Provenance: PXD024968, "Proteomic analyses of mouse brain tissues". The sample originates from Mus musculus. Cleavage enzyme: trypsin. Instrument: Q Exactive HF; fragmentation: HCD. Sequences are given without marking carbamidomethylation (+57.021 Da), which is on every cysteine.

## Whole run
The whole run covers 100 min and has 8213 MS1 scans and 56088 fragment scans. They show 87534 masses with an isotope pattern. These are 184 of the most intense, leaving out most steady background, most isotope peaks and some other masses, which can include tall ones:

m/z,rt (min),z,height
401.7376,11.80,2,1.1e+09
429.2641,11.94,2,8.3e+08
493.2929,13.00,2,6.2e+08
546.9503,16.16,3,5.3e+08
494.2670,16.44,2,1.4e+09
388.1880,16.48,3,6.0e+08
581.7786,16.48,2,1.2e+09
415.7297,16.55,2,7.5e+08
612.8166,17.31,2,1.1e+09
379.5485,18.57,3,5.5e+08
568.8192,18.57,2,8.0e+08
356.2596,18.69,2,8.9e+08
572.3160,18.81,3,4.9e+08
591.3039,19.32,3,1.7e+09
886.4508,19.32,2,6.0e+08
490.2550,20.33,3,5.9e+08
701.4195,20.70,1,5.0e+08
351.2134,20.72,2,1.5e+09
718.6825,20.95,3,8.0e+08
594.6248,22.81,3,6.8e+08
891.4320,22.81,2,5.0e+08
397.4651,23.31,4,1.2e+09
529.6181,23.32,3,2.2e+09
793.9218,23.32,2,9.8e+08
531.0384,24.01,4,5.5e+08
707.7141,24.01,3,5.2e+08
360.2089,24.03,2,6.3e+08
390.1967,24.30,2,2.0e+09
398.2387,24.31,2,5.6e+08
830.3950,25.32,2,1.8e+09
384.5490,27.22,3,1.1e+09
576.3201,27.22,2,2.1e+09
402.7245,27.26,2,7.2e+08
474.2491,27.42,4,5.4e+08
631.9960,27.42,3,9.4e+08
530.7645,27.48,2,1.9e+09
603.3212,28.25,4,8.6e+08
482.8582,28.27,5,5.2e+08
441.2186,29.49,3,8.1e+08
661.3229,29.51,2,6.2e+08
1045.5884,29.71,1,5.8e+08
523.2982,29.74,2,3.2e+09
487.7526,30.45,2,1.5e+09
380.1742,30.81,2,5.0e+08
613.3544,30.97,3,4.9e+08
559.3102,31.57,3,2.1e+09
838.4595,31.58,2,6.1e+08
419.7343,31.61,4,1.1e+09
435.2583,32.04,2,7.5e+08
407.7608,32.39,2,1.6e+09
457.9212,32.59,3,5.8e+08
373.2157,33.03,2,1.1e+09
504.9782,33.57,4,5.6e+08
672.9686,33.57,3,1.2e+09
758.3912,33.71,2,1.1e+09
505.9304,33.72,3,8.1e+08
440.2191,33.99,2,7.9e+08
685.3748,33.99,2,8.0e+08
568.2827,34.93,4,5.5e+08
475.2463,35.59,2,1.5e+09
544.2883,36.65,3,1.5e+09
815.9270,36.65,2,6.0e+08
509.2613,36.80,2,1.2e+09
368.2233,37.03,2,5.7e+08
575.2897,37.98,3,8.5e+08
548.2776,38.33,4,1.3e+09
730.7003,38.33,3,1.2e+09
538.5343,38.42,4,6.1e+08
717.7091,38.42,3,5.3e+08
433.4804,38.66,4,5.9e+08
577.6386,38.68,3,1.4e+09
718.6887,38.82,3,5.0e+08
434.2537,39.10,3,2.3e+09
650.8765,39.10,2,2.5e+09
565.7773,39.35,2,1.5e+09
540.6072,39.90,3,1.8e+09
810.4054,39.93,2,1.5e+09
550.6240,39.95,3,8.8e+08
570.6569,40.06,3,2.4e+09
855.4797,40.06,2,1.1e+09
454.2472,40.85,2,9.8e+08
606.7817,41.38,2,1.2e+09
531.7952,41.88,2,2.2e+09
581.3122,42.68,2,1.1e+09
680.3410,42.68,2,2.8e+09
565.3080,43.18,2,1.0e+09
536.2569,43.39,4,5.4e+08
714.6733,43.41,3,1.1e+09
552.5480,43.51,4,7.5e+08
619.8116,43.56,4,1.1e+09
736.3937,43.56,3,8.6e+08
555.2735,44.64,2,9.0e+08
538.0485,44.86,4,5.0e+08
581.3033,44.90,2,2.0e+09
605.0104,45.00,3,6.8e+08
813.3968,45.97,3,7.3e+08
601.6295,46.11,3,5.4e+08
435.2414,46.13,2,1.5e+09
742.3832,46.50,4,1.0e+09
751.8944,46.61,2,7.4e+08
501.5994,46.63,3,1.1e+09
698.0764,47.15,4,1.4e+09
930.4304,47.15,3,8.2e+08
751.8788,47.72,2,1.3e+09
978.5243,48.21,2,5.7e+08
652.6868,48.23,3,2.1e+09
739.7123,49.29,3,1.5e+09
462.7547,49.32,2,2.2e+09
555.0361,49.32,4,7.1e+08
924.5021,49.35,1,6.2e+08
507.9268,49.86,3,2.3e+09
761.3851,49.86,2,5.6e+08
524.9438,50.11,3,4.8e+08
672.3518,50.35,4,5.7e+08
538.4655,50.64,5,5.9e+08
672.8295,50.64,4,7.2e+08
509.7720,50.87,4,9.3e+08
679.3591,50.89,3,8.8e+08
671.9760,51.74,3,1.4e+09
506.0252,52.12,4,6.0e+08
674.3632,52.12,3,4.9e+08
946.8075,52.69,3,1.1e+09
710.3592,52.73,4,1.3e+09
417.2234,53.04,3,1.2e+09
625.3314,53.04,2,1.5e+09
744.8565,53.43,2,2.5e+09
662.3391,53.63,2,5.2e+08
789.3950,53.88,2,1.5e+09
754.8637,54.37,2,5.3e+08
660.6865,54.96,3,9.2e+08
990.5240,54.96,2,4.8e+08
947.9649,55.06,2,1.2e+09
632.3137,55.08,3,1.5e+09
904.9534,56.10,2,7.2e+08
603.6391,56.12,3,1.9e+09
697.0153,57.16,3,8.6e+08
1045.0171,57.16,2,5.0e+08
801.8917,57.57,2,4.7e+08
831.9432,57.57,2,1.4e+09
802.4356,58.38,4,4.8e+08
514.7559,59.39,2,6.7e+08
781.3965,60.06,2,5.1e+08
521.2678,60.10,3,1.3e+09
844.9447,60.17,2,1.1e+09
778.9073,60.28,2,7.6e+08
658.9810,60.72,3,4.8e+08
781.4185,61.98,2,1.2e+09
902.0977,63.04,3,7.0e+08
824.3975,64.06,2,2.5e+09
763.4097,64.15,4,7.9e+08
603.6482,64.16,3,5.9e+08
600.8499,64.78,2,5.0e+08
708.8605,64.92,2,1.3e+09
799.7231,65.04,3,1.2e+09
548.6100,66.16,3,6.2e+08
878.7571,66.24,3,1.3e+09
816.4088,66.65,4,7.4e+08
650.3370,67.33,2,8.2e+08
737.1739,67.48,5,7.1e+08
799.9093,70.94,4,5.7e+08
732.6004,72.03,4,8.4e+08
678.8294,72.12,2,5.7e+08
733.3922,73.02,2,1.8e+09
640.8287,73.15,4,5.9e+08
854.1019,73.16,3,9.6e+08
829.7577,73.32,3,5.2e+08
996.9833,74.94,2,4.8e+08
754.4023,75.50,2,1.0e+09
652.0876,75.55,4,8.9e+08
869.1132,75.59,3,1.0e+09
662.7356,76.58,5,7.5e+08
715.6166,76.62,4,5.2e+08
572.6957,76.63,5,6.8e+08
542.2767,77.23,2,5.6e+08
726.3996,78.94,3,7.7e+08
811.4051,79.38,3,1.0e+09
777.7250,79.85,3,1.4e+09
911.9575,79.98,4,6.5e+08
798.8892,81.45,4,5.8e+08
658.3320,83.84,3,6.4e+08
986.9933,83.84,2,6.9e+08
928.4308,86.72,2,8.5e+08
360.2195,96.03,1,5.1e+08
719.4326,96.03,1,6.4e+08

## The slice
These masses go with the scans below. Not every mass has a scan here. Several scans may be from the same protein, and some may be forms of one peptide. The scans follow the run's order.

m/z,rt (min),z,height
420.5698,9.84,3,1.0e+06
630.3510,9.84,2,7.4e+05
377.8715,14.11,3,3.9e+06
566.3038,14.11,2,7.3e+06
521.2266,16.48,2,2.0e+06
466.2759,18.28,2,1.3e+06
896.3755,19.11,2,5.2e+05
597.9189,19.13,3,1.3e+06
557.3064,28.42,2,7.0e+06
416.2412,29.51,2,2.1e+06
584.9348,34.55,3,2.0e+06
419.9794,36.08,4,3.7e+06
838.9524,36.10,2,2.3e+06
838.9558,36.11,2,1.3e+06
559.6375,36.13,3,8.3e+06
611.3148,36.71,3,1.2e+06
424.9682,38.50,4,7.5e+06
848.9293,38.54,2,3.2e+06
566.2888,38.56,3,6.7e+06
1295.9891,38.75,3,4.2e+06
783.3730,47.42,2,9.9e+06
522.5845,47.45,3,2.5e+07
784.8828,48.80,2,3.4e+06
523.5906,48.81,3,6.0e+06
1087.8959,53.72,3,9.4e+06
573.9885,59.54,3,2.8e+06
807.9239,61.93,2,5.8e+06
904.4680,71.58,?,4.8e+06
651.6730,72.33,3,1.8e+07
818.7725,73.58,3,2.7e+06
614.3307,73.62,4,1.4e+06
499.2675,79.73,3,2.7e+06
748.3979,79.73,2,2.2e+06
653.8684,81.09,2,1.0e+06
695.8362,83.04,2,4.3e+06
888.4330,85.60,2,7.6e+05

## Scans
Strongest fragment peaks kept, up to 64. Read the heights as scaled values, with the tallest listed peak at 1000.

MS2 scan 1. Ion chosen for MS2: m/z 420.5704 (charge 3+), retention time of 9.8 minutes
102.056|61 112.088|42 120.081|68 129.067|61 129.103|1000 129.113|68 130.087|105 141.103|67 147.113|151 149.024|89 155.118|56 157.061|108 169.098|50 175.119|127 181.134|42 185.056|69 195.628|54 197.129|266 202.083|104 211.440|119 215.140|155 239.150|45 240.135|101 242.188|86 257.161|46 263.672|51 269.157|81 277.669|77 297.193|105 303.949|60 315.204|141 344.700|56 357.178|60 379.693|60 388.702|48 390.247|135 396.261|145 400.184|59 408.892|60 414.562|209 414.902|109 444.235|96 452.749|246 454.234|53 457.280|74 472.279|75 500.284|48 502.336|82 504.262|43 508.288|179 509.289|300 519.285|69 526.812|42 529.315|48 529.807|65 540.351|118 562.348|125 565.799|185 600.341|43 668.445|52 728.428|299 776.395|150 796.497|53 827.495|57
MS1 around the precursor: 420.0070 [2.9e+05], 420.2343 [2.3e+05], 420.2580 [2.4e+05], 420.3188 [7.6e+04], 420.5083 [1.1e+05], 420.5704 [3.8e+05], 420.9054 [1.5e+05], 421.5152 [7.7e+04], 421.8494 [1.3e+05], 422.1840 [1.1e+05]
Ions assigned: 147.113 y1 +K, 390.247 y3 +SR, 195.628 y3^2, 519.285 y4 +E, 776.395 y6 +EQ, 388.702 y6^2, 452.749 y7^2 +K, 509.289 y8^2 +L, 129.103 y1-18, 130.087 y1-17, 379.693 y6-18^2, 444.235 y7-17^2, 500.284 y8-18^2, 102.056 a1, 215.140 a2, 414.902 parent-17^3, 112.088 imm(R-17), 129.113 imm(R)
Peptide: EILKEQESRK
Confidence in the match: 0.99
Lower-ranked matches: none
From: Parkinson disease protein 7 homolog (Park7, Q99LX0)

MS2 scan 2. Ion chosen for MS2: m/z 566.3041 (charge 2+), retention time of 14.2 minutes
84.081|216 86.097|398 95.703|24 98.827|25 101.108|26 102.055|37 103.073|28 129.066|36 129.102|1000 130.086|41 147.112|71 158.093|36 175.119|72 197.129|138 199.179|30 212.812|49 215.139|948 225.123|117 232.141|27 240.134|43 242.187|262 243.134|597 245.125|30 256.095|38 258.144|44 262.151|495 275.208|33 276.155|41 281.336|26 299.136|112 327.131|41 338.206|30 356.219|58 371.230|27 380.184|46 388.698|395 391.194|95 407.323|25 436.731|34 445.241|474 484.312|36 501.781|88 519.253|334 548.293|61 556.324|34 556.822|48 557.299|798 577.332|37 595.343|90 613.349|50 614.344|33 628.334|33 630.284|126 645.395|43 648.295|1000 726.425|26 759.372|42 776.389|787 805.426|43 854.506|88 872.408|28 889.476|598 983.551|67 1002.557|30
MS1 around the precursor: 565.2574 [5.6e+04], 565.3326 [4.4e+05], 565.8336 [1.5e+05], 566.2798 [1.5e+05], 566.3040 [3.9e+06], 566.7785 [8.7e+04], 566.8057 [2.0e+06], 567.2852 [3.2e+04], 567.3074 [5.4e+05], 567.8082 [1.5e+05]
Relative to scan 1, this peptide measures about 128.10 Da lighter. Moved by the same mass, divided by the ion's charge: that scan's y3 to 262.151 (y2 here), y4 to 391.194 (y3 here), y6 to 648.295 (y5 here), y7^2 to 388.698 (y6^2 here), y8^2 to 445.241 (y7^2 here).
Ions assigned: 175.119 y1 +R, 262.151 y2 +S, 391.194 y3 +E, 519.253 y4 +Q, 648.295 y5 +E, 776.389 y6 +K, 388.698 y6^2, 889.476 y7 +L, 445.241 y7^2, 1002.557 y8 +I, 501.781 y8^2, 243.134 b2 +EI, 356.219 b3 +L, 484.312 b4 +K, 158.093 y1-17, 245.125 y2-17, 630.284 y5-18, 380.184 y6-17^2, 436.731 y7-17^2, 225.123 b2-18, 338.206 b3-18, 595.343 b5-18, 102.055 a1, 215.139 a2, 557.299 parent-18^2, 240.134 internal KE-18, 242.187 internal LK, 258.144 internal KE, 371.230 internal LKE, 84.081 imm(K-17), 86.097 imm(L/I), 101.108 imm(K)
Peptide: EILKEQESR
Confidence in the match: 0.99
Lower-ranked matches: none
From: Parkinson disease protein 7 homolog (Park7, Q99LX0)

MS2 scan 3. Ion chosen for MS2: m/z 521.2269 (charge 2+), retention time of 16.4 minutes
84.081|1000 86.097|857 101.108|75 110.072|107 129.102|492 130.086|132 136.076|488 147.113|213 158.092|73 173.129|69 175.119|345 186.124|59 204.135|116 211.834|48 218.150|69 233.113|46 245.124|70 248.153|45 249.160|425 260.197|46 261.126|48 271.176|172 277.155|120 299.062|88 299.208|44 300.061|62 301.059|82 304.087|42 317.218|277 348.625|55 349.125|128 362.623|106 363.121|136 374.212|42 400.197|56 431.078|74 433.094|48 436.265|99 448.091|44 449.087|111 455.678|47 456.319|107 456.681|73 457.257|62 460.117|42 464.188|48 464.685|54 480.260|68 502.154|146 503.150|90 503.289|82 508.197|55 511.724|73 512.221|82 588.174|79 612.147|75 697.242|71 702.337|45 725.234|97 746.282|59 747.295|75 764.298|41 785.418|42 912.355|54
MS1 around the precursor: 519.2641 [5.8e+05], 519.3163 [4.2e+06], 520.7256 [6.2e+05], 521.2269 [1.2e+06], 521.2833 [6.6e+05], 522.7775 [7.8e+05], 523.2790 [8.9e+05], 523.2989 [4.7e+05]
Ions assigned: 147.113 y1 +K, 129.102 y1-18, 130.086 y1-17, 245.124 y4-18^2, 101.108 a1, 512.221 parent-18^2, 84.081 imm(K-17)
Peptide: KDMCSWSK
Confidence in the match: 0.35
Lower-ranked matches: anything else, probability 0.65
From: Unconventional myosin-Va (Myo5a, Q99104), if the peptide is right

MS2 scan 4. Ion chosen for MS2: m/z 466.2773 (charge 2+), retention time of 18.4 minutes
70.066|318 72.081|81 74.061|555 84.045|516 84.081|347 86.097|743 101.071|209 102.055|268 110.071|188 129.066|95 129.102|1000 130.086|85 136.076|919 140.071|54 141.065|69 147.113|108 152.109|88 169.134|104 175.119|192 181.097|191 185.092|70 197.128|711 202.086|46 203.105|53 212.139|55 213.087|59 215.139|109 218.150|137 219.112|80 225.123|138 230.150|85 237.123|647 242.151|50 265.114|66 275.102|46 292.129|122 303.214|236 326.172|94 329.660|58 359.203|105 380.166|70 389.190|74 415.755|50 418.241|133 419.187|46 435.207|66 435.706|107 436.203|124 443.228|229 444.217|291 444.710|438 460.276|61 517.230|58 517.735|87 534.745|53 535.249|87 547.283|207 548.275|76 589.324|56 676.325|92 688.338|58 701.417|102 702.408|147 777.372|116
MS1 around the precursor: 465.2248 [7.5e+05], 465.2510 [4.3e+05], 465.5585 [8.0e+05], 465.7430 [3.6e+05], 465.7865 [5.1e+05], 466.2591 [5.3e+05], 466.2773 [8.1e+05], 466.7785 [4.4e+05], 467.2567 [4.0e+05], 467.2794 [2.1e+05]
Ions assigned: 147.113 y1 +K, 589.324 y5, 702.408 y6 +I, 415.755 y7^2 +K, 230.150 b2 +TK, 129.102 y1-18, 130.086 y1-17, 212.139 b2-18, 74.061 a1, 84.045 imm(E-18), 84.081 imm(K-17), 86.097 imm(L/I), 102.055 imm(E)
Peptide: TKIAELEK
Confidence in the match: 0.30
Lower-ranked matches: KTLEALEK, probability 0.30; anything else, probability 0.40

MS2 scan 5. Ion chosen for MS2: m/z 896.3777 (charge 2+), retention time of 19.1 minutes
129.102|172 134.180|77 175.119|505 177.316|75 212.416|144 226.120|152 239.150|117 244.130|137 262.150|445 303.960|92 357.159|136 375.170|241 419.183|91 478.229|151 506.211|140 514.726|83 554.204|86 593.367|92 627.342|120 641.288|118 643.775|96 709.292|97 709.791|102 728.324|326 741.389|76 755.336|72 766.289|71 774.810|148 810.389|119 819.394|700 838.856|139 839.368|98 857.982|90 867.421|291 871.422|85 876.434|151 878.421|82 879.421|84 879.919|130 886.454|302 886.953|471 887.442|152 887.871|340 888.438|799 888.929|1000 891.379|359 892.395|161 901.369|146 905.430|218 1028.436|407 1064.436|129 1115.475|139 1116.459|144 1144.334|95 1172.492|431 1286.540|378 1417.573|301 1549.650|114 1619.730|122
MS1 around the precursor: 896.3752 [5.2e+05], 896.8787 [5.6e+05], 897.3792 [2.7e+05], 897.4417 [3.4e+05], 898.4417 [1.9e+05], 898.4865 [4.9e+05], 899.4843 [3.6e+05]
Ions assigned: 175.119 y1 +R, 262.150 y2 +S, 478.229 y4 +SE, 641.288 y5 +Y, 728.324 y6 +S, 891.379 y7 +Y, 1028.436 y8 +H, 514.726 y8^2, 1115.475 y9 +S, 1172.492 y10 +G, 1286.540 y11 +N, 643.775 y11^2, 1417.573 y12 +M, 709.292 y12^2, 774.810 y13^2 +M, 838.856 y14^2 +K, 244.130 b2 +DK, 375.170 b3 +M, 506.211 b4 +M, 901.369 b8, 1064.436 b9 +Y, 766.289 y13-17^2, 226.120 b2-18, 357.159 b3-18, 887.871 parent-17^2, 709.791 y12^2 13C
Peptide: DKMMNGSHYSYSESR
Confidence in the match: 0.99
Lower-ranked matches: none
From: Parkinson disease protein 7 homolog (Park7, Q99LX0)

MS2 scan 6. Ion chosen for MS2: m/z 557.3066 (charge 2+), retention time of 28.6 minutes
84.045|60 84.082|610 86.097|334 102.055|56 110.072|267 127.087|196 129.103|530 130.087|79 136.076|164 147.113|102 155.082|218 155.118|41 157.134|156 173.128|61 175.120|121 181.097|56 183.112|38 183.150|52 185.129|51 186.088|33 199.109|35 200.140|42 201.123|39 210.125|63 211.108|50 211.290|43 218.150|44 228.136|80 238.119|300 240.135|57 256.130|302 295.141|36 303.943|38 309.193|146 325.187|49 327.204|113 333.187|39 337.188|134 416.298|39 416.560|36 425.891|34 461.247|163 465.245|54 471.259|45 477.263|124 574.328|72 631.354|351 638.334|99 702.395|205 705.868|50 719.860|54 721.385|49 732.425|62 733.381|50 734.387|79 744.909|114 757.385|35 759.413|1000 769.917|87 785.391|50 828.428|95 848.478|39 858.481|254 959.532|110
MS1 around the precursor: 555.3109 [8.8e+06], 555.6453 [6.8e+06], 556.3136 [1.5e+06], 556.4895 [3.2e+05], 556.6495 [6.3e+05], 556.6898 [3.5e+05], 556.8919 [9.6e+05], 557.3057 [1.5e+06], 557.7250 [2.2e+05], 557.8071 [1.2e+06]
Ions assigned: 175.120 y1 +R, 333.187 y3 +GT, 461.247 y5 +GA, 574.328 y6 +L, 631.354 y7 +G, 702.395 y8 +A, 759.413 y9 +G, 858.481 y10 +V, 959.532 y11 +T, 155.082 b2 +GP, 256.130 b3 +T, 471.259 y11-18^2, 238.119 b3-18, 337.188 b4-18, 465.245 b6-18, 127.087 a2, 228.136 a3, 173.128 internal TV-28, 181.097 internal PT-18, 183.112 internal TV-18, 186.088 internal GAG, 199.109 internal PT, 201.123 internal TV, 86.097 imm(L/I)
Peptide: GPTVGAGLGAGTR
Confidence in the match: 0.99
Lower-ranked matches: none
From: Fat storage-inducing transmembrane protein 1 (Fitm1, Q91V79)

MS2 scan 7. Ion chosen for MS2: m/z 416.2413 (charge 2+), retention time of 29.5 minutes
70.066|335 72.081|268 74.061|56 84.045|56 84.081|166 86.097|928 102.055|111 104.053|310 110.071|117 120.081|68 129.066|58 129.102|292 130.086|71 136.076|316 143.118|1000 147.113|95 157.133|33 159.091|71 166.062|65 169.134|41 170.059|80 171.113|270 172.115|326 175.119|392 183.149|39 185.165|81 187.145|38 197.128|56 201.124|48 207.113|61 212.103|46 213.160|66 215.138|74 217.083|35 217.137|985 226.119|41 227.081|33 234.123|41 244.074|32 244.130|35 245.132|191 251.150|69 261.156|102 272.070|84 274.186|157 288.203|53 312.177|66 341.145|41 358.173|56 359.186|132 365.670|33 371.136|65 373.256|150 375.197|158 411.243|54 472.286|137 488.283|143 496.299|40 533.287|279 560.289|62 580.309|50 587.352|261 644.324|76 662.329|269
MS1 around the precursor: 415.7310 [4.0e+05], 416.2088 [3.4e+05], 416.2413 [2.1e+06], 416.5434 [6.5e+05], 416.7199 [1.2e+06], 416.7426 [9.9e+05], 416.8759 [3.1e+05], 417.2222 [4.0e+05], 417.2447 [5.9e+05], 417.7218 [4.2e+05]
Ions assigned: 147.113 y1 +K, 261.156 y2 +N, 375.197 y3 +N, 488.283 y4 +L, 587.352 y5 +V, 245.132 b2 +MI, 129.102 y1-18, 130.086 y1-17, 244.130 y2-17, 358.173 y3-17, 217.137 a2, 72.081 imm(V), 84.081 imm(K-17), 86.097 imm(L/I), 104.053 imm(M)
Peptide: MIVLNNK
Confidence in the match: 0.99
Lower-ranked matches: none
From: SH3 and cysteine-rich domain-containing protein 3 (Stac3, Q8BZ71)

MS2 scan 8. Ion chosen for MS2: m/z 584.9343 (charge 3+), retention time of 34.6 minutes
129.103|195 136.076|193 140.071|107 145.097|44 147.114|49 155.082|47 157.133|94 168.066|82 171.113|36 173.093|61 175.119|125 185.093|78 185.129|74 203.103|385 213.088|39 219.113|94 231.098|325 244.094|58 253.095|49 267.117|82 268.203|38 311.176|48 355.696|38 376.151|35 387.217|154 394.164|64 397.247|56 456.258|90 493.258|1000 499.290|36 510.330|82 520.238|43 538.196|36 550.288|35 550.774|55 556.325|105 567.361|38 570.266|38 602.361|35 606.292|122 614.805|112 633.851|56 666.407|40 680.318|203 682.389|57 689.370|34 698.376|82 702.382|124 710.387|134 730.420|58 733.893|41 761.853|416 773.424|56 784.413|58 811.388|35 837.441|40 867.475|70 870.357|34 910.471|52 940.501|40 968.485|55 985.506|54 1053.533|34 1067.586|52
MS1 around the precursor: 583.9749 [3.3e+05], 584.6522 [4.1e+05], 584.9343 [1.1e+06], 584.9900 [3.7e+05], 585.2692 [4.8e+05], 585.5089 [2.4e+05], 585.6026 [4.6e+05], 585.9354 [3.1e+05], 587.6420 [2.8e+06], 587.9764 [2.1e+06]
Ions assigned: no ion series assigned
Peptide: no confident match

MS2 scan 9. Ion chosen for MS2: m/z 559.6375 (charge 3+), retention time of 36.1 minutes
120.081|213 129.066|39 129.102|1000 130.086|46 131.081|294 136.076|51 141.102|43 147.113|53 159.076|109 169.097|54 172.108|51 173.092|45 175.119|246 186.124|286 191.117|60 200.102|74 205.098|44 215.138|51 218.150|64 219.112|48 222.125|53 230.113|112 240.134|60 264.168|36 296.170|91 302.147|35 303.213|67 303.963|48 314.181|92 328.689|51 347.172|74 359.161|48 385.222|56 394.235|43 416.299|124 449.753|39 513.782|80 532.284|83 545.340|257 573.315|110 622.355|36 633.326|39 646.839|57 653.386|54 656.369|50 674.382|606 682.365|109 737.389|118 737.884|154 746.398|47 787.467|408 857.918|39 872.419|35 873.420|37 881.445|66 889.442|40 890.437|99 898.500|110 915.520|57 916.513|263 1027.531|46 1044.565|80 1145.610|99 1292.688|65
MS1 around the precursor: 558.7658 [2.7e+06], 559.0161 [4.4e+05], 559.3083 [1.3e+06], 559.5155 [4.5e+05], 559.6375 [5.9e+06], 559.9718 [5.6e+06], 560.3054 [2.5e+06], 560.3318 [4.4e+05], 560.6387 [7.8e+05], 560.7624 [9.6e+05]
Ions assigned: 147.113 y1 +K, 674.382 y5, 787.467 y6 +L, 394.235 y6^2, 916.513 y7 +E, 1044.565 y8 +Q, 1145.610 y9 +T, 573.315 y9^2, 532.284 b5, 633.326 b6 +T, 890.437 b8 +QE, 129.102 y1-18, 130.086 y1-17, 656.369 y5-18, 328.689 y5-18^2, 898.500 y7-18, 449.753 y7-18^2, 1027.531 y8-17, 513.782 y8-18^2, 872.419 b8-18, 136.076 imm(Y), 873.420 b8-18 13C
Peptide: YPASLTQELQDRKK
Confidence in the match: 0.90
Lower-ranked matches: none
From: Protein mono-ADP-ribosyltransferase PARP9 (Parp9, Q8CAS9)

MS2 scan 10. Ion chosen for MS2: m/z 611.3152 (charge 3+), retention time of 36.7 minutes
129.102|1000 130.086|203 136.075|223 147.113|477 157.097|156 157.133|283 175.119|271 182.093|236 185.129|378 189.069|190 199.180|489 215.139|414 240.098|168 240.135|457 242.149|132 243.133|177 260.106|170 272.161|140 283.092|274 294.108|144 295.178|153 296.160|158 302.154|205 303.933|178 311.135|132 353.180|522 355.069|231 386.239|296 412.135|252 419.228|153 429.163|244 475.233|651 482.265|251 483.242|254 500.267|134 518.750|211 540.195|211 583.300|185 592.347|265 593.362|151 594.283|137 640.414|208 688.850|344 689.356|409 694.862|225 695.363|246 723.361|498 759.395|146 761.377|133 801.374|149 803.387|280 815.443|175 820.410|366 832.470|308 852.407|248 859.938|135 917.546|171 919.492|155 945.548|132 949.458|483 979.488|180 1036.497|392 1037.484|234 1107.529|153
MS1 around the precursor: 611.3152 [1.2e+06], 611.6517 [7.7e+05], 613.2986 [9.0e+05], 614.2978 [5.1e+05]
Ions assigned: 147.113 y1 +K, 419.228 y4 +TNG, 695.363 y6 +LY, 979.488 y8 +HF, 688.850 y12^2, 803.387 y15^2 +GGD, 859.938 y16^2 +L, 129.102 y1-18, 130.086 y1-17, 199.180 a2, 136.075 imm(Y), 689.356 y12^2 13C
Peptide: ILGGDPKGDHFLYTNGK
Confidence in the match: 0.90
Lower-ranked matches: none
From: WD repeat-containing protein 1 (Wdr1, O88342)

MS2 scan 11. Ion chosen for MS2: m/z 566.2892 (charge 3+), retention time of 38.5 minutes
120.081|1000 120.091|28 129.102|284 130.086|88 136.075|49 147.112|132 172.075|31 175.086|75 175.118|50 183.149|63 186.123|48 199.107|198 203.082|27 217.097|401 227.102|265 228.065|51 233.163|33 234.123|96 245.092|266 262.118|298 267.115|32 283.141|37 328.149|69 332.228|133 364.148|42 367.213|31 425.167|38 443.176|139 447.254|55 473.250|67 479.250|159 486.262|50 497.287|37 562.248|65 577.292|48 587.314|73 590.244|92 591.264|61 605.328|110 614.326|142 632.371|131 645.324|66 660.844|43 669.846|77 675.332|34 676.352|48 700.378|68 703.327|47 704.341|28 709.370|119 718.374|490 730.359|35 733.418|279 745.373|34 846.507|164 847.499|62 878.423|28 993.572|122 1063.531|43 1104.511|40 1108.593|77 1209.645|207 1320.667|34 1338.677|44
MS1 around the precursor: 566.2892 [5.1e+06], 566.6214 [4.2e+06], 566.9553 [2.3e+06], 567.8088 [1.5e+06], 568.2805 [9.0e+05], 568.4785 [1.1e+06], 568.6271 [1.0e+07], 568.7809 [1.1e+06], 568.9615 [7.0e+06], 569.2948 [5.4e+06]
Ions assigned: 147.112 y1 +K, 332.228 y3 +GK, 447.254 y4 +D, 632.371 y6 +GK, 733.418 y7 +T, 367.213 y7^2, 846.507 y8 +L, 993.572 y9 +F, 497.287 y9^2, 1108.593 y10 +D, 1209.645 y11 +T, 605.328 y11^2, 1338.677 y12 +E, 669.846 y12^2, 718.374 y13^2 +P, 479.250 y13^3, 262.118 b2 +FN, 129.102 y1-18, 130.086 y1-17, 1320.667 y12-18, 660.844 y12-18^2, 709.370 y13-18^2, 245.092 b2-17, 234.123 a2, 186.123 internal GK, 199.107 internal PE-28, 227.102 internal PE, 328.149 internal PET, 364.148 internal TDF, 443.176 internal PETD, 590.244 internal PETDF, 703.327 internal PETDFL, 120.081 imm(F)
Peptide: FNPETDFLTGKDGKK
Confidence in the match: 0.99
Lower-ranked matches: none
From: Aconitate hydratase, mitochondrial (Aco2, Q99KI0)

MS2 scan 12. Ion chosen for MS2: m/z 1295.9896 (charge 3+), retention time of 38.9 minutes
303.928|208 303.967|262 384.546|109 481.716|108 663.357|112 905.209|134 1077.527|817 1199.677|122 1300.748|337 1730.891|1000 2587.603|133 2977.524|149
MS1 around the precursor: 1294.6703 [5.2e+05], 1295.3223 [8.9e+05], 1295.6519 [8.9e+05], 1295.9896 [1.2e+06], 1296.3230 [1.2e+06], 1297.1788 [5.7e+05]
Ions assigned: 1730.891 y15, 1077.527 b19^2
Peptide: LFQTEPLCAIQDAEGTIHEVKAACREEIQSNAVR via the M+2 peak
Confidence in the match: 0.45
Lower-ranked matches: PGLECYIQFLDLVAEYEITPDENLGAKGKEIMTK via the M+1 peak, probability 0.10; anything else, probability 0.45
From: Xin actin-binding repeat-containing protein 1 (Xirp1, O70373), if the peptide is right

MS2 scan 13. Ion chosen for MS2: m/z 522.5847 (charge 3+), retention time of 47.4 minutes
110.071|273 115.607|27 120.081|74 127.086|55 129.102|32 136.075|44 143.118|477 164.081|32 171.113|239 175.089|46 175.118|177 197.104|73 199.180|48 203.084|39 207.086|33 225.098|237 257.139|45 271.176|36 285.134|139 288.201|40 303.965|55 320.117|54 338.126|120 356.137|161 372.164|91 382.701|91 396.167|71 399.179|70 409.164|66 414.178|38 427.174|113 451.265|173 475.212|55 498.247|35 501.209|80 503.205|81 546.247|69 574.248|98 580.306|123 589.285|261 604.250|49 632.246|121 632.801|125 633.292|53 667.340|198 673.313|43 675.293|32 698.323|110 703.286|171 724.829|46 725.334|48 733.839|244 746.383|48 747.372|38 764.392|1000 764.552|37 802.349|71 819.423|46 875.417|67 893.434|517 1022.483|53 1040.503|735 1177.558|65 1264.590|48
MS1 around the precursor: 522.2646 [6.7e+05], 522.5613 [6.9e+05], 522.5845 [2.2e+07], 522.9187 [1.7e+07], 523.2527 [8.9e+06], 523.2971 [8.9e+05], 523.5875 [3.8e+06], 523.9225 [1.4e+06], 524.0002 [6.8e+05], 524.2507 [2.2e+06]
Ions assigned: 175.118 y1 +R, 288.201 y2 +I, 451.265 y3 +Y, 580.306 y4 +E, 667.340 y5 +S, 764.392 y6 +P, 382.701 y6^2, 893.434 y7 +E, 1040.503 y8 +F, 1177.558 y9 +H, 589.285 y9^2, 1264.590 y10 +S, 632.801 y10^2, 698.323 y11^2 +M, 733.839 y12^2 +A, 171.113 b2 +VA, 673.313 b6, 802.349 b7 +E, 271.176 y2-17, 746.383 y6-18, 747.372 y6-17, 875.417 y7-18, 1022.483 y8-18, 724.829 y12-18^2, 143.118 a2, 175.089 internal AM-28, 197.104 internal SH-28, 203.084 internal AM, 207.086 internal SH-18, 225.098 internal SH, 257.139 internal HF-28, 285.134 internal HF, 338.126 internal MSH-18, 356.137 internal MSH, 372.164 internal SHF, 396.167 internal HFE-18, 414.178 internal HFE, 427.174 internal AMSH, 501.209 internal SHFE, 503.205 internal MSHF, 110.071 imm(H), 120.081 imm(F), 136.075 imm(Y), 725.334 y12-18^2 13C
Peptide: VAMSHFEPSEYIR
Confidence in the match: 0.99
Lower-ranked matches: none
From: Aconitate hydratase, mitochondrial (Aco2, Q99KI0)

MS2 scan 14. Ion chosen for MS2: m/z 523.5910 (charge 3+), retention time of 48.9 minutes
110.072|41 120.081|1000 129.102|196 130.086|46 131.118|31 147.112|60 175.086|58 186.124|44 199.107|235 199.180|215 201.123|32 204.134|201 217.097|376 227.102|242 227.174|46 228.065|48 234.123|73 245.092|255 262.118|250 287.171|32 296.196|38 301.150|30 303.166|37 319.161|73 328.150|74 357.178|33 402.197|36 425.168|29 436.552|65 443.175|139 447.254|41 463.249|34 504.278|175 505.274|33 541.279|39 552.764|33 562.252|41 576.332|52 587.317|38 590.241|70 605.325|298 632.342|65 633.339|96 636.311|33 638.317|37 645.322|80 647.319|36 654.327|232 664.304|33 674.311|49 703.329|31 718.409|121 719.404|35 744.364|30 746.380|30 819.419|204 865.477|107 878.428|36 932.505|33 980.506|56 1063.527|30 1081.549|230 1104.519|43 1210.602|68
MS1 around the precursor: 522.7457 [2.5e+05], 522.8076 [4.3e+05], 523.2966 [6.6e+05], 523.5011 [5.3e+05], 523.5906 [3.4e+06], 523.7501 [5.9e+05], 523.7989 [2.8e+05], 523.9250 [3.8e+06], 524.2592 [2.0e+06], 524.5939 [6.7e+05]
Against scan 11, the neutral mass is about 128.09 Da lighter. Shared peaks include that scan's b2 and y1. Moved by the same mass, divided by the ion's charge: scan 11's y3 to 204.134 (y2 here), y4 to 319.161 (y3 here), y6 to 504.278 (y5 here), y7 to 605.325 (y6 here), y7^2 to 303.166 (y6^2 here).
Ions assigned: 147.112 y1 +K, 204.134 y2 +G, 319.161 y3 +D, 447.254 y4 +K, 504.278 y5 +G, 605.325 y6 +T, 303.166 y6^2, 718.409 y7 +L, 865.477 y8 +F, 980.506 y9 +D, 1081.549 y10 +T, 541.279 y10^2, 1210.602 y11 +E, 654.327 y12^2 +P, 436.552 y12^3, 262.118 b2 +FN, 129.102 y1-18, 130.086 y1-17, 186.124 y2-18, 301.150 y3-18, 587.317 y6-18, 645.322 y12-18^2, 245.092 b2-17, 674.311 b12-18^2, 234.123 a2, 199.107 internal PE-28, 227.102 internal PE, 287.171 internal TGK, 328.150 internal PET, 402.197 internal TGKD, 443.175 internal PETD, 590.241 internal PETDF, 703.329 internal PETDFL, 120.081 imm(F)
Peptide: FNPETDFLTGKDGK
Confidence in the match: 0.99
Lower-ranked matches: none
From: Aconitate hydratase, mitochondrial (Aco2, Q99KI0)

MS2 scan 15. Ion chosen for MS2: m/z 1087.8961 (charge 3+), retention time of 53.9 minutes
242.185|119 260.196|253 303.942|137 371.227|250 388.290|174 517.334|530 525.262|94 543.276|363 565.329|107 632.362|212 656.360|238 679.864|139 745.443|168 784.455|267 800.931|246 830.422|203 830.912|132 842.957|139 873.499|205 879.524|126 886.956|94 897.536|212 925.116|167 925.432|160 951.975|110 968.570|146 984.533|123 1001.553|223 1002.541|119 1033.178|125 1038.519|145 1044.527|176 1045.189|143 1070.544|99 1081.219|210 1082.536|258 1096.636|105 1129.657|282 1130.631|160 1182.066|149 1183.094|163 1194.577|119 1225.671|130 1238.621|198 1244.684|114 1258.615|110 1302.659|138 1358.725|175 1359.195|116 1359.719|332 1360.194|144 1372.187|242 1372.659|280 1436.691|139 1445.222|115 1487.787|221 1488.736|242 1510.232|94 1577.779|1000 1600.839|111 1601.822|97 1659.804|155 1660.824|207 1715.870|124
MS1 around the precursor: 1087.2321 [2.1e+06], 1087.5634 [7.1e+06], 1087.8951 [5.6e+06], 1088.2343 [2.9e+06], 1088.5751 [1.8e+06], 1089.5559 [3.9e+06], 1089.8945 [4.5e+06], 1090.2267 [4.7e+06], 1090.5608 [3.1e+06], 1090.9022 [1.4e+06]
Ions assigned: no ion series assigned
Peptide: no reliable match

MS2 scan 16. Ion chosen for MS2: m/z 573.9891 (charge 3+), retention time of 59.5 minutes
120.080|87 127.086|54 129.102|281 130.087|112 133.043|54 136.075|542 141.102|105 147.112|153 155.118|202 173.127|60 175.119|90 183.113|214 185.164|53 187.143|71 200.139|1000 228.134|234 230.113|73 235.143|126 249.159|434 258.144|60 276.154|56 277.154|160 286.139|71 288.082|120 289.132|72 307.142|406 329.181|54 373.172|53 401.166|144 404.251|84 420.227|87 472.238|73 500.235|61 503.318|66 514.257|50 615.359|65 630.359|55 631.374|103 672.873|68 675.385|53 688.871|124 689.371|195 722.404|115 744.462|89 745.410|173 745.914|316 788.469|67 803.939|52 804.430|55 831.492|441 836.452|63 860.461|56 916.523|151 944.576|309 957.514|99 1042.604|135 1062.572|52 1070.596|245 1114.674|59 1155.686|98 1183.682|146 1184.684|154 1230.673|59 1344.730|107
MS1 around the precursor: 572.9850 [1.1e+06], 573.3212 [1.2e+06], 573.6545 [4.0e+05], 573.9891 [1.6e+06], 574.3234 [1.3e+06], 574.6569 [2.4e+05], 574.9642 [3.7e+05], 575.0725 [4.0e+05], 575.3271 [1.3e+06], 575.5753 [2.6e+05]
Ions assigned: 147.112 y1 +K, 276.154 y2 +E, 404.251 y3 +K, 503.318 y4 +V, 631.374 y5 +Q, 744.462 y6 +L, 831.492 y7 +S, 944.576 y8 +I, 1114.674 y10 +GL, 615.359 y11^2 +D, 1344.730 y12 +D, 672.873 y12^2, 722.404 y13^2 +V, 803.939 y14^2 +Y, 277.154 b2 +IY, 129.102 y1-18, 130.087 y1-17, 258.144 y2-18, 249.159 a2, 286.139 internal DGL, 288.082 internal DDG, 329.181 internal SLQ, 401.166 internal DDGL, 136.075 imm(Y)
Peptide: IYVDDGLISLQVKEK
Confidence in the match: 0.99
Lower-ranked matches: none
From: Pyruvate kinase PKM (Pkm, P52480)

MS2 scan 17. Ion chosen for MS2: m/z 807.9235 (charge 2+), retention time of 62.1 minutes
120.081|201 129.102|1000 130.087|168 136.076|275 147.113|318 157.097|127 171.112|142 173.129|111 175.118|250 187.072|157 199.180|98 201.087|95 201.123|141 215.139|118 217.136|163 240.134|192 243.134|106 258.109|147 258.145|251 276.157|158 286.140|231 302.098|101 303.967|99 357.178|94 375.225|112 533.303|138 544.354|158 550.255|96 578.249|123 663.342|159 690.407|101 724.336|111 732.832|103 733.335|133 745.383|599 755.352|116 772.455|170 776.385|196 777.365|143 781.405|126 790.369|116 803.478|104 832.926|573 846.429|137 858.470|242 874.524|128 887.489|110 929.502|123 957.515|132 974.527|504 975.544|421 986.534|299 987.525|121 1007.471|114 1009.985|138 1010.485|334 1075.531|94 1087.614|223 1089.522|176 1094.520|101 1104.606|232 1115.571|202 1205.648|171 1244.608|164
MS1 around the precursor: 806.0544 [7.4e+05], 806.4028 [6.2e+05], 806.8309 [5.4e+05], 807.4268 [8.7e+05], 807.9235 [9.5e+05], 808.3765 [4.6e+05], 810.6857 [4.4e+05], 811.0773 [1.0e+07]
Ions assigned: 175.118 y1 +R, 533.303 y5, 745.383 y7 +PD, 858.470 y8 +L, 929.502 y9 +A, 986.534 y10 +G, 1115.571 y11 +E, 1244.608 y12 +E, 171.112 b2 +GI, 258.145 b3 +S, 240.134 b3-18, 258.109 internal EGA
Peptide: GISLEEGALPDVSATR
Confidence in the match: 0.99
Lower-ranked matches: none
From: Xin actin-binding repeat-containing protein 1 (Xirp1, O70373)

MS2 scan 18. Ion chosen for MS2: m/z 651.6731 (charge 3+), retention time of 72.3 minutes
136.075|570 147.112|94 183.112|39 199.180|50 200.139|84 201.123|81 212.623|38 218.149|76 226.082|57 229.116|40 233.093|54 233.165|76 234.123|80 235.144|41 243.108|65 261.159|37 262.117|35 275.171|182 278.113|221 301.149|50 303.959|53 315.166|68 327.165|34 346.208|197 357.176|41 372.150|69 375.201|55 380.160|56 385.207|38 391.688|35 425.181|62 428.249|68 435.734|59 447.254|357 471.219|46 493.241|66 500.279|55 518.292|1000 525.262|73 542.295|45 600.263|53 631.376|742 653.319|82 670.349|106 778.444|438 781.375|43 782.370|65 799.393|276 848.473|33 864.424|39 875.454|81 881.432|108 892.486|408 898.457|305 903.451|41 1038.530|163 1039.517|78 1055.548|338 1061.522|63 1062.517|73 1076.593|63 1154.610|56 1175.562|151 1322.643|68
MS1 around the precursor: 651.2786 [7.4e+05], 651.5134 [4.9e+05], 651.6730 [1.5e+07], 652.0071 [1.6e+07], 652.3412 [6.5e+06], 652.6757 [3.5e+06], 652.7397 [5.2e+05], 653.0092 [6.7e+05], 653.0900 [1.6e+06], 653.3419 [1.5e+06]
Ions assigned: 147.112 y1 +K, 218.149 y2 +A, 275.171 y3 +G, 346.208 y4 +A, 447.254 y5 +T, 518.292 y6 +A, 631.376 y7 +L, 778.444 y8 +F, 892.486 y9 +N, 1055.548 y10 +Y, 1154.610 y11 +V, 200.139 b2 +AK, 315.166 b3 +D, 428.249 b4 +I, 542.295 b5 +N, 670.349 b6 +Q, 799.393 b7 +E, 898.457 b8 +V, 1061.522 b9 +Y, 1175.562 b10 +N, 1322.643 b11 +F, 201.123 y2-17, 500.279 y6-18, 875.454 y9-17, 1038.530 y10-17, 183.112 b2-17, 525.262 b5-17, 653.319 b6-17, 327.165 b6-17^2, 781.375 b7-18, 782.370 b7-17, 391.688 b7-17^2, 881.432 b8-17, 229.116 internal DI, 233.165 internal FL-28, 234.123 internal NF-28, 243.108 internal NQ, 261.159 internal FL, 262.117 internal NF, 278.113 internal YN, 301.149 internal ATAG, 357.176 internal QEV, 372.150 internal NQE, 375.201 internal NFL, 425.181 internal YNF, 471.219 internal DINQ, 136.075 imm(Y), 1062.517 b9 13C
Peptide: AKDINQEVYNFLATAGAK
Confidence in the match: 0.99
Lower-ranked matches: none
From: Aconitate hydratase, mitochondrial (Aco2, Q99KI0)

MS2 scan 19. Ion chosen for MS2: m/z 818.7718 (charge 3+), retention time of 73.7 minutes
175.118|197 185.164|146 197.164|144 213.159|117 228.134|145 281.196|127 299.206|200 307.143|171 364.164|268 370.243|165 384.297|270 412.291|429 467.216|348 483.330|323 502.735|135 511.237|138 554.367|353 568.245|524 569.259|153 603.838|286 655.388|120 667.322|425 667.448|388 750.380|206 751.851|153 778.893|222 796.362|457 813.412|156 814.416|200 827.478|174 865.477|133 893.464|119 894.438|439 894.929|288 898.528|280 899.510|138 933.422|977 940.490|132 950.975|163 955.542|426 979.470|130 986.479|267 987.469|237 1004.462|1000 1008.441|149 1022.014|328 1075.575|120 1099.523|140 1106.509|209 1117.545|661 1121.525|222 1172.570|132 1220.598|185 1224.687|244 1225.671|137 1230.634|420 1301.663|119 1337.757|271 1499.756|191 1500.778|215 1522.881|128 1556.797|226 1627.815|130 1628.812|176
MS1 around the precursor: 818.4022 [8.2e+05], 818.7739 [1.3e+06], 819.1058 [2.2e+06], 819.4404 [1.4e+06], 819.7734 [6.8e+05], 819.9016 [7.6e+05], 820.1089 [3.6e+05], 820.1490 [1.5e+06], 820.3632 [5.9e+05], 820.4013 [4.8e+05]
Ions assigned: 307.143 y2 +CK, 364.164 y3 +G, 511.237 y4 +F, 568.245 y5 +G, 667.322 y6 +V, 796.362 y7 +E, 933.422 y8 +H, 467.216 y8^2, 1004.462 y9 +A, 502.735 y9^2, 1117.545 y10 +L, 1230.634 y11 +L, 1301.663 y12 +A, 1499.756 y14 +PT, 750.380 y14^2, 1556.797 y15 +G, 778.893 y15^2, 1627.815 y16 +A, 814.416 y16^2, 894.438 y17^2 +C, 950.975 y18^2 +I, 986.479 y19^2 +A, 1022.014 y20^2 +A, 299.206 b3 +KGL, 412.291 b4 +I, 483.330 b5 +A, 554.367 b6 +A, 667.448 b7 +I, 827.478 b8 +C, 898.528 b9 +A, 955.542 b10 +G, 1224.687 b13 +PTA, 1337.757 b14 +L, 1099.523 y10-18, 281.196 b3-18, 603.838 b13-18^2, 384.297 a4, 1628.812 y16 13C
Peptide: KGLIAAICAGPTALLAHEVGFGCK
Confidence in the match: 0.99
Lower-ranked matches: none
From: Parkinson disease protein 7 homolog (Park7, Q99LX0)

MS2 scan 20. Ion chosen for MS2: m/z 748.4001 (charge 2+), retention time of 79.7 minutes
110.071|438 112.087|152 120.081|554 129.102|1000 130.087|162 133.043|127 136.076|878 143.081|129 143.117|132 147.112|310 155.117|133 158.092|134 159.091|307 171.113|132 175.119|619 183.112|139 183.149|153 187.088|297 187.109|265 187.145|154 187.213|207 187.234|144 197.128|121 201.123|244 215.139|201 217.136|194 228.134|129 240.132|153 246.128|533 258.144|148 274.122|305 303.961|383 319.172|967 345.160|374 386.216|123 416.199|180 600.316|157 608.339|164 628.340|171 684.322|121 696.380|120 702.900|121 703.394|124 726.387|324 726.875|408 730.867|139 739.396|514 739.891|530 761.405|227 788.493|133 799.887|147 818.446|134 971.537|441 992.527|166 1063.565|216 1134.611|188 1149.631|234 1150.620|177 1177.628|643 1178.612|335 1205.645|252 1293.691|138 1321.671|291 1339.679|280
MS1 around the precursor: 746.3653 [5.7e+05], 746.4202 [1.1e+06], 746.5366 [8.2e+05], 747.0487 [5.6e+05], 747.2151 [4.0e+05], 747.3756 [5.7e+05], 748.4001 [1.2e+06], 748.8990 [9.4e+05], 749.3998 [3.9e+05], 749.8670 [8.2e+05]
Ions assigned: 175.119 y1 +R, 319.172 y3 +SG, 684.322 y6 +LTE(+21.98), 274.122 b2 +CL, 345.160 b3 +A, 416.199 b4 +A, 600.316 b6 +AL, 1177.628 b11, 1321.671 b13 +SG, 158.092 y1-17, 992.527 y9-17, 1063.565 y10-17, 1134.611 y11-17, 1205.645 y12-17, 133.043 a1, 246.128 a2, 1149.631 a11, 1293.691 a13, 739.396 parent-18^2, 739.891 parent-17^2, 112.087 imm(R-17)
Peptide: CLAAALIVLTESGR with a sodium ion in place of a proton (+21.982 Da) (unlocalised)
Confidence in the match: 0.90
Lower-ranked matches: none
From: a variant or close relative of Pyruvate kinase PKM (Pkm, P52480)

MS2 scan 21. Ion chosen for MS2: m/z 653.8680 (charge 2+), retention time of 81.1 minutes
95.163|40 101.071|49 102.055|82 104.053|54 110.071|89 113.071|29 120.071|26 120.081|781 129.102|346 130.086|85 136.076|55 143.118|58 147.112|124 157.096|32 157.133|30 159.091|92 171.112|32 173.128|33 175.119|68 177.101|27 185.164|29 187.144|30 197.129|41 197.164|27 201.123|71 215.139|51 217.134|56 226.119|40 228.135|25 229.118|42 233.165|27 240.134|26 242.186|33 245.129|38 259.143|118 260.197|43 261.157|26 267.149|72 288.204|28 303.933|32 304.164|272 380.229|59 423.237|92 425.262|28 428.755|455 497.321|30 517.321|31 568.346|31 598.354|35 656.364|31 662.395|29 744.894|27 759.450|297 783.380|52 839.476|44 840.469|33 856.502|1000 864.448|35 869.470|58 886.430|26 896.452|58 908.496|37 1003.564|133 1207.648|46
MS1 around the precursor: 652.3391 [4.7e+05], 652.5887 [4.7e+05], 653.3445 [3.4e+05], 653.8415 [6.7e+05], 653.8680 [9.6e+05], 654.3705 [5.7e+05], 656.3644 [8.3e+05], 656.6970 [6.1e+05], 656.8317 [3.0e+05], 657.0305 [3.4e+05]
Ions assigned: 175.119 y1 +R, 288.204 y2 +I, 662.395 y5 +NFI, 759.450 y6 +P, 380.229 y6^2, 856.502 y7 +P, 428.755 y7^2, 1003.564 y8 +F, 1207.648 y10 +GF, 157.096 b2 +VG, 304.164 b3 +F, 839.476 y7-17, 129.102 a2, 217.134 internal FP-28, 233.165 internal FI-28, 245.129 internal FP, 261.157 internal FI, 120.081 imm(F)
Peptide: VGFFPPNFIIR
Confidence in the match: 0.99
Lower-ranked matches: none
From: SH3 and cysteine-rich domain-containing protein 3 (Stac3, Q8BZ71)

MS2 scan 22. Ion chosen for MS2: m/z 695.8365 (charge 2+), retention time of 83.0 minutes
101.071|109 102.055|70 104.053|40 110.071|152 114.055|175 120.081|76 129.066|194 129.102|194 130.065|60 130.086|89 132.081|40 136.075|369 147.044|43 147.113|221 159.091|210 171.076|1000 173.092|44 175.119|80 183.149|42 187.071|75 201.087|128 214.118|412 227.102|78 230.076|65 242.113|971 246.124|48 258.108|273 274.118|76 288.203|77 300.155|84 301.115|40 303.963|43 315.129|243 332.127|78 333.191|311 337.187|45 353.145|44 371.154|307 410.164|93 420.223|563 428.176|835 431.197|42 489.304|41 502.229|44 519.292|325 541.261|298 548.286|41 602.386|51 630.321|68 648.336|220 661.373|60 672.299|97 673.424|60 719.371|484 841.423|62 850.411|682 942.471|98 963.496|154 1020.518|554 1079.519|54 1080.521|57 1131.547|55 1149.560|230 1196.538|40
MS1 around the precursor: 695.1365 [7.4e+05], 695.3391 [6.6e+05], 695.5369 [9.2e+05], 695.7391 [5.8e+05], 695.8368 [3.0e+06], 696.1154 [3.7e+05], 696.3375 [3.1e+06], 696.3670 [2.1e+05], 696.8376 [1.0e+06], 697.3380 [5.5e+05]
Ions assigned: 147.113 y1 +K, 333.191 y2 +W, 420.223 y3 +S, 519.292 y4 +V, 648.336 y5 +E, 719.371 y6 +A, 850.411 y7 +M, 963.496 y8 +L, 1020.518 y9 +G, 1149.560 y10 +E, 114.055 b1 +(+42.01)-A, 171.076 b2 +G, 242.113 b3 +A, 371.154 b4 +E, 428.176 b5 +G, 541.261 b6 +L, 672.299 b7 +M, 129.102 y1-18, 130.086 y1-17, 630.321 y5-18, 1131.547 y10-18, 353.145 b4-18, 410.164 b5-18, 214.118 a3, 101.071 internal GA-28, 129.066 internal GA, 173.092 internal AE-28, 187.071 internal EG, 201.087 internal AE, 246.124 internal SW-28, 258.108 internal GAE, 274.118 internal SW, 300.155 internal EGL, 315.129 internal GAEG, 332.127 internal MAE, 431.197 internal EGLM, 502.229 internal EVSW, 102.055 imm(E), 104.053 imm(M), 159.091 imm(W)
Peptide: (+42.01)-AGAEGLMAEVSWK
Confidence in the match: 0.99
Lower-ranked matches: none
From: Phosphorylase b kinase regulatory subunit (Phkb, A0AAQ4VMQ4)

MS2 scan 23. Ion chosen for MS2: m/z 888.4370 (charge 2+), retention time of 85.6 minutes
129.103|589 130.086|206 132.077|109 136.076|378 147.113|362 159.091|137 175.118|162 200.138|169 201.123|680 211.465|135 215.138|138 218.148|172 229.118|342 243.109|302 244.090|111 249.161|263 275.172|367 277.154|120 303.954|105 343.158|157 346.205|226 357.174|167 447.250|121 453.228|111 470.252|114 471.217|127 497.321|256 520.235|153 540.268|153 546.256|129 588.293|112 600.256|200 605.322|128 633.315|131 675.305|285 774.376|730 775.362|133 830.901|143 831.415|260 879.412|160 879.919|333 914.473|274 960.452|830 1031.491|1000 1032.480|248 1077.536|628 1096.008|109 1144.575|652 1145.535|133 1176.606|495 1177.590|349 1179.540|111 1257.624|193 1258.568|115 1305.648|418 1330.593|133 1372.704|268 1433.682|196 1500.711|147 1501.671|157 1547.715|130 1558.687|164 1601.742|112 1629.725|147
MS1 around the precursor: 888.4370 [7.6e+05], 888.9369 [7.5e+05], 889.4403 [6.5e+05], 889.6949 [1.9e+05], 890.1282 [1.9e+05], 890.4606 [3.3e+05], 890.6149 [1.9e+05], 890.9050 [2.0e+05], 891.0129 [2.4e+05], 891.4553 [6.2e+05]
Ions assigned: no ion series assigned
Peptide: unidentified

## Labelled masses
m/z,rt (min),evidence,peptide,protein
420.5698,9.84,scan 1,EILKEQESRK,Park7
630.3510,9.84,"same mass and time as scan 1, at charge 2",EILKEQESRK,Park7
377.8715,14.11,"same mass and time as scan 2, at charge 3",EILKEQESR,Park7
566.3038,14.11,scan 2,EILKEQESR,Park7
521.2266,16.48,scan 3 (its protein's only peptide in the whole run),KDMCSWSK (only a guess),"Myo5a, if the peptide is right (rests on one peptide)"
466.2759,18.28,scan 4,TKIAELEK (only a guess),-
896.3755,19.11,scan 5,DKMMNGSHYSYSESR,Park7
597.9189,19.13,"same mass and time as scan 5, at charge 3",DKMMNGSHYSYSESR,Park7
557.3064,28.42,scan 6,GPTVGAGLGAGTR,Fitm1
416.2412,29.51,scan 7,MIVLNNK,Stac3
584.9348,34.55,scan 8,not assigned,-
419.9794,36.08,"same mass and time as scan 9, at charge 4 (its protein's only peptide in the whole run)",YPASLTQELQDRKK,Parp9 (rests on one peptide)
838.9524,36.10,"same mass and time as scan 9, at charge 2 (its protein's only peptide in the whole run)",YPASLTQELQDRKK,Parp9 (rests on one peptide)
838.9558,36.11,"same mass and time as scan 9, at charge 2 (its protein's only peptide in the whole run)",YPASLTQELQDRKK,Parp9 (rests on one peptide)
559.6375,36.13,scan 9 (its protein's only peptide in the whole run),YPASLTQELQDRKK,Parp9 (rests on one peptide)
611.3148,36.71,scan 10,ILGGDPKGDHFLYTNGK,Wdr1
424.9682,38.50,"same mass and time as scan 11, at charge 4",FNPETDFLTGKDGKK,Aco2
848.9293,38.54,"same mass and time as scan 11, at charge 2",FNPETDFLTGKDGKK,Aco2
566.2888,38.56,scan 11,FNPETDFLTGKDGKK,Aco2
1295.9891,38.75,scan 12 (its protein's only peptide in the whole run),LFQTEPLCAIQDAEGTIHEVKAACREEIQSNAVR via the M+2 peak (only a guess),"Xirp1, if the peptide is right (rests on one peptide)"
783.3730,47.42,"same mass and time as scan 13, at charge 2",VAMSHFEPSEYIR,Aco2
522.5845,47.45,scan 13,VAMSHFEPSEYIR,Aco2
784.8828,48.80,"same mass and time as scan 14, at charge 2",FNPETDFLTGKDGK,Aco2
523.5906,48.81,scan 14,FNPETDFLTGKDGK,Aco2
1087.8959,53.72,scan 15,not assigned,-
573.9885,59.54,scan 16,IYVDDGLISLQVKEK,Pkm
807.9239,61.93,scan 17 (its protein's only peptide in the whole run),GISLEEGALPDVSATR,Xirp1 (rests on one peptide)
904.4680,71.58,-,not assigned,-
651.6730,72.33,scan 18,AKDINQEVYNFLATAGAK,Aco2
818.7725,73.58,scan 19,KGLIAAICAGPTALLAHEVGFGCK,Park7
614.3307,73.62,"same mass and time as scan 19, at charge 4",KGLIAAICAGPTALLAHEVGFGCK,Park7
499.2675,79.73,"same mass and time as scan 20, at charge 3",CLAAALIVLTESGR with a sodium ion in place of a proton (+21.982 Da) (unlocalised),a variant or close relative of Pkm
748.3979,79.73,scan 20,"CLAAALIVLTESGR and a sodium ion in place of a proton (+21.982 Da), position not fixed by the fragments",a variant or close relative of Pkm
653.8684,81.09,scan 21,VGFFPPNFIIR,Stac3
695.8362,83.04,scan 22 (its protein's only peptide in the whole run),(+42.01)-AGAEGLMAEVSWK,Phkb (rests on one peptide)
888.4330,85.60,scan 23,not assigned,-

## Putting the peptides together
- Scans 1, 2, 5 and 19: 4 peptides of Parkinson disease protein 7 homolog (Park7, Q99LX0). These scans cover residues 90-122 and 131-145 of its 189 residues.
- Scans 7 and 21: 2 peptides of SH3 and cysteine-rich domain-containing protein 3 (Stac3, Q8BZ71). These scans cover residues 108-114 and 289-299 of its 360 residues.
- Scans 11, 13, 14 and 18: 4 peptides of Aconitate hydratase, mitochondrial (Aco2, Q99KI0). These scans cover residues 32-44, 143-160 and 507-521 of its 780 residues.
- Scans 16 and 20: 2 peptides of Pyruvate kinase PKM (Pkm, P52480) or of its close relatives.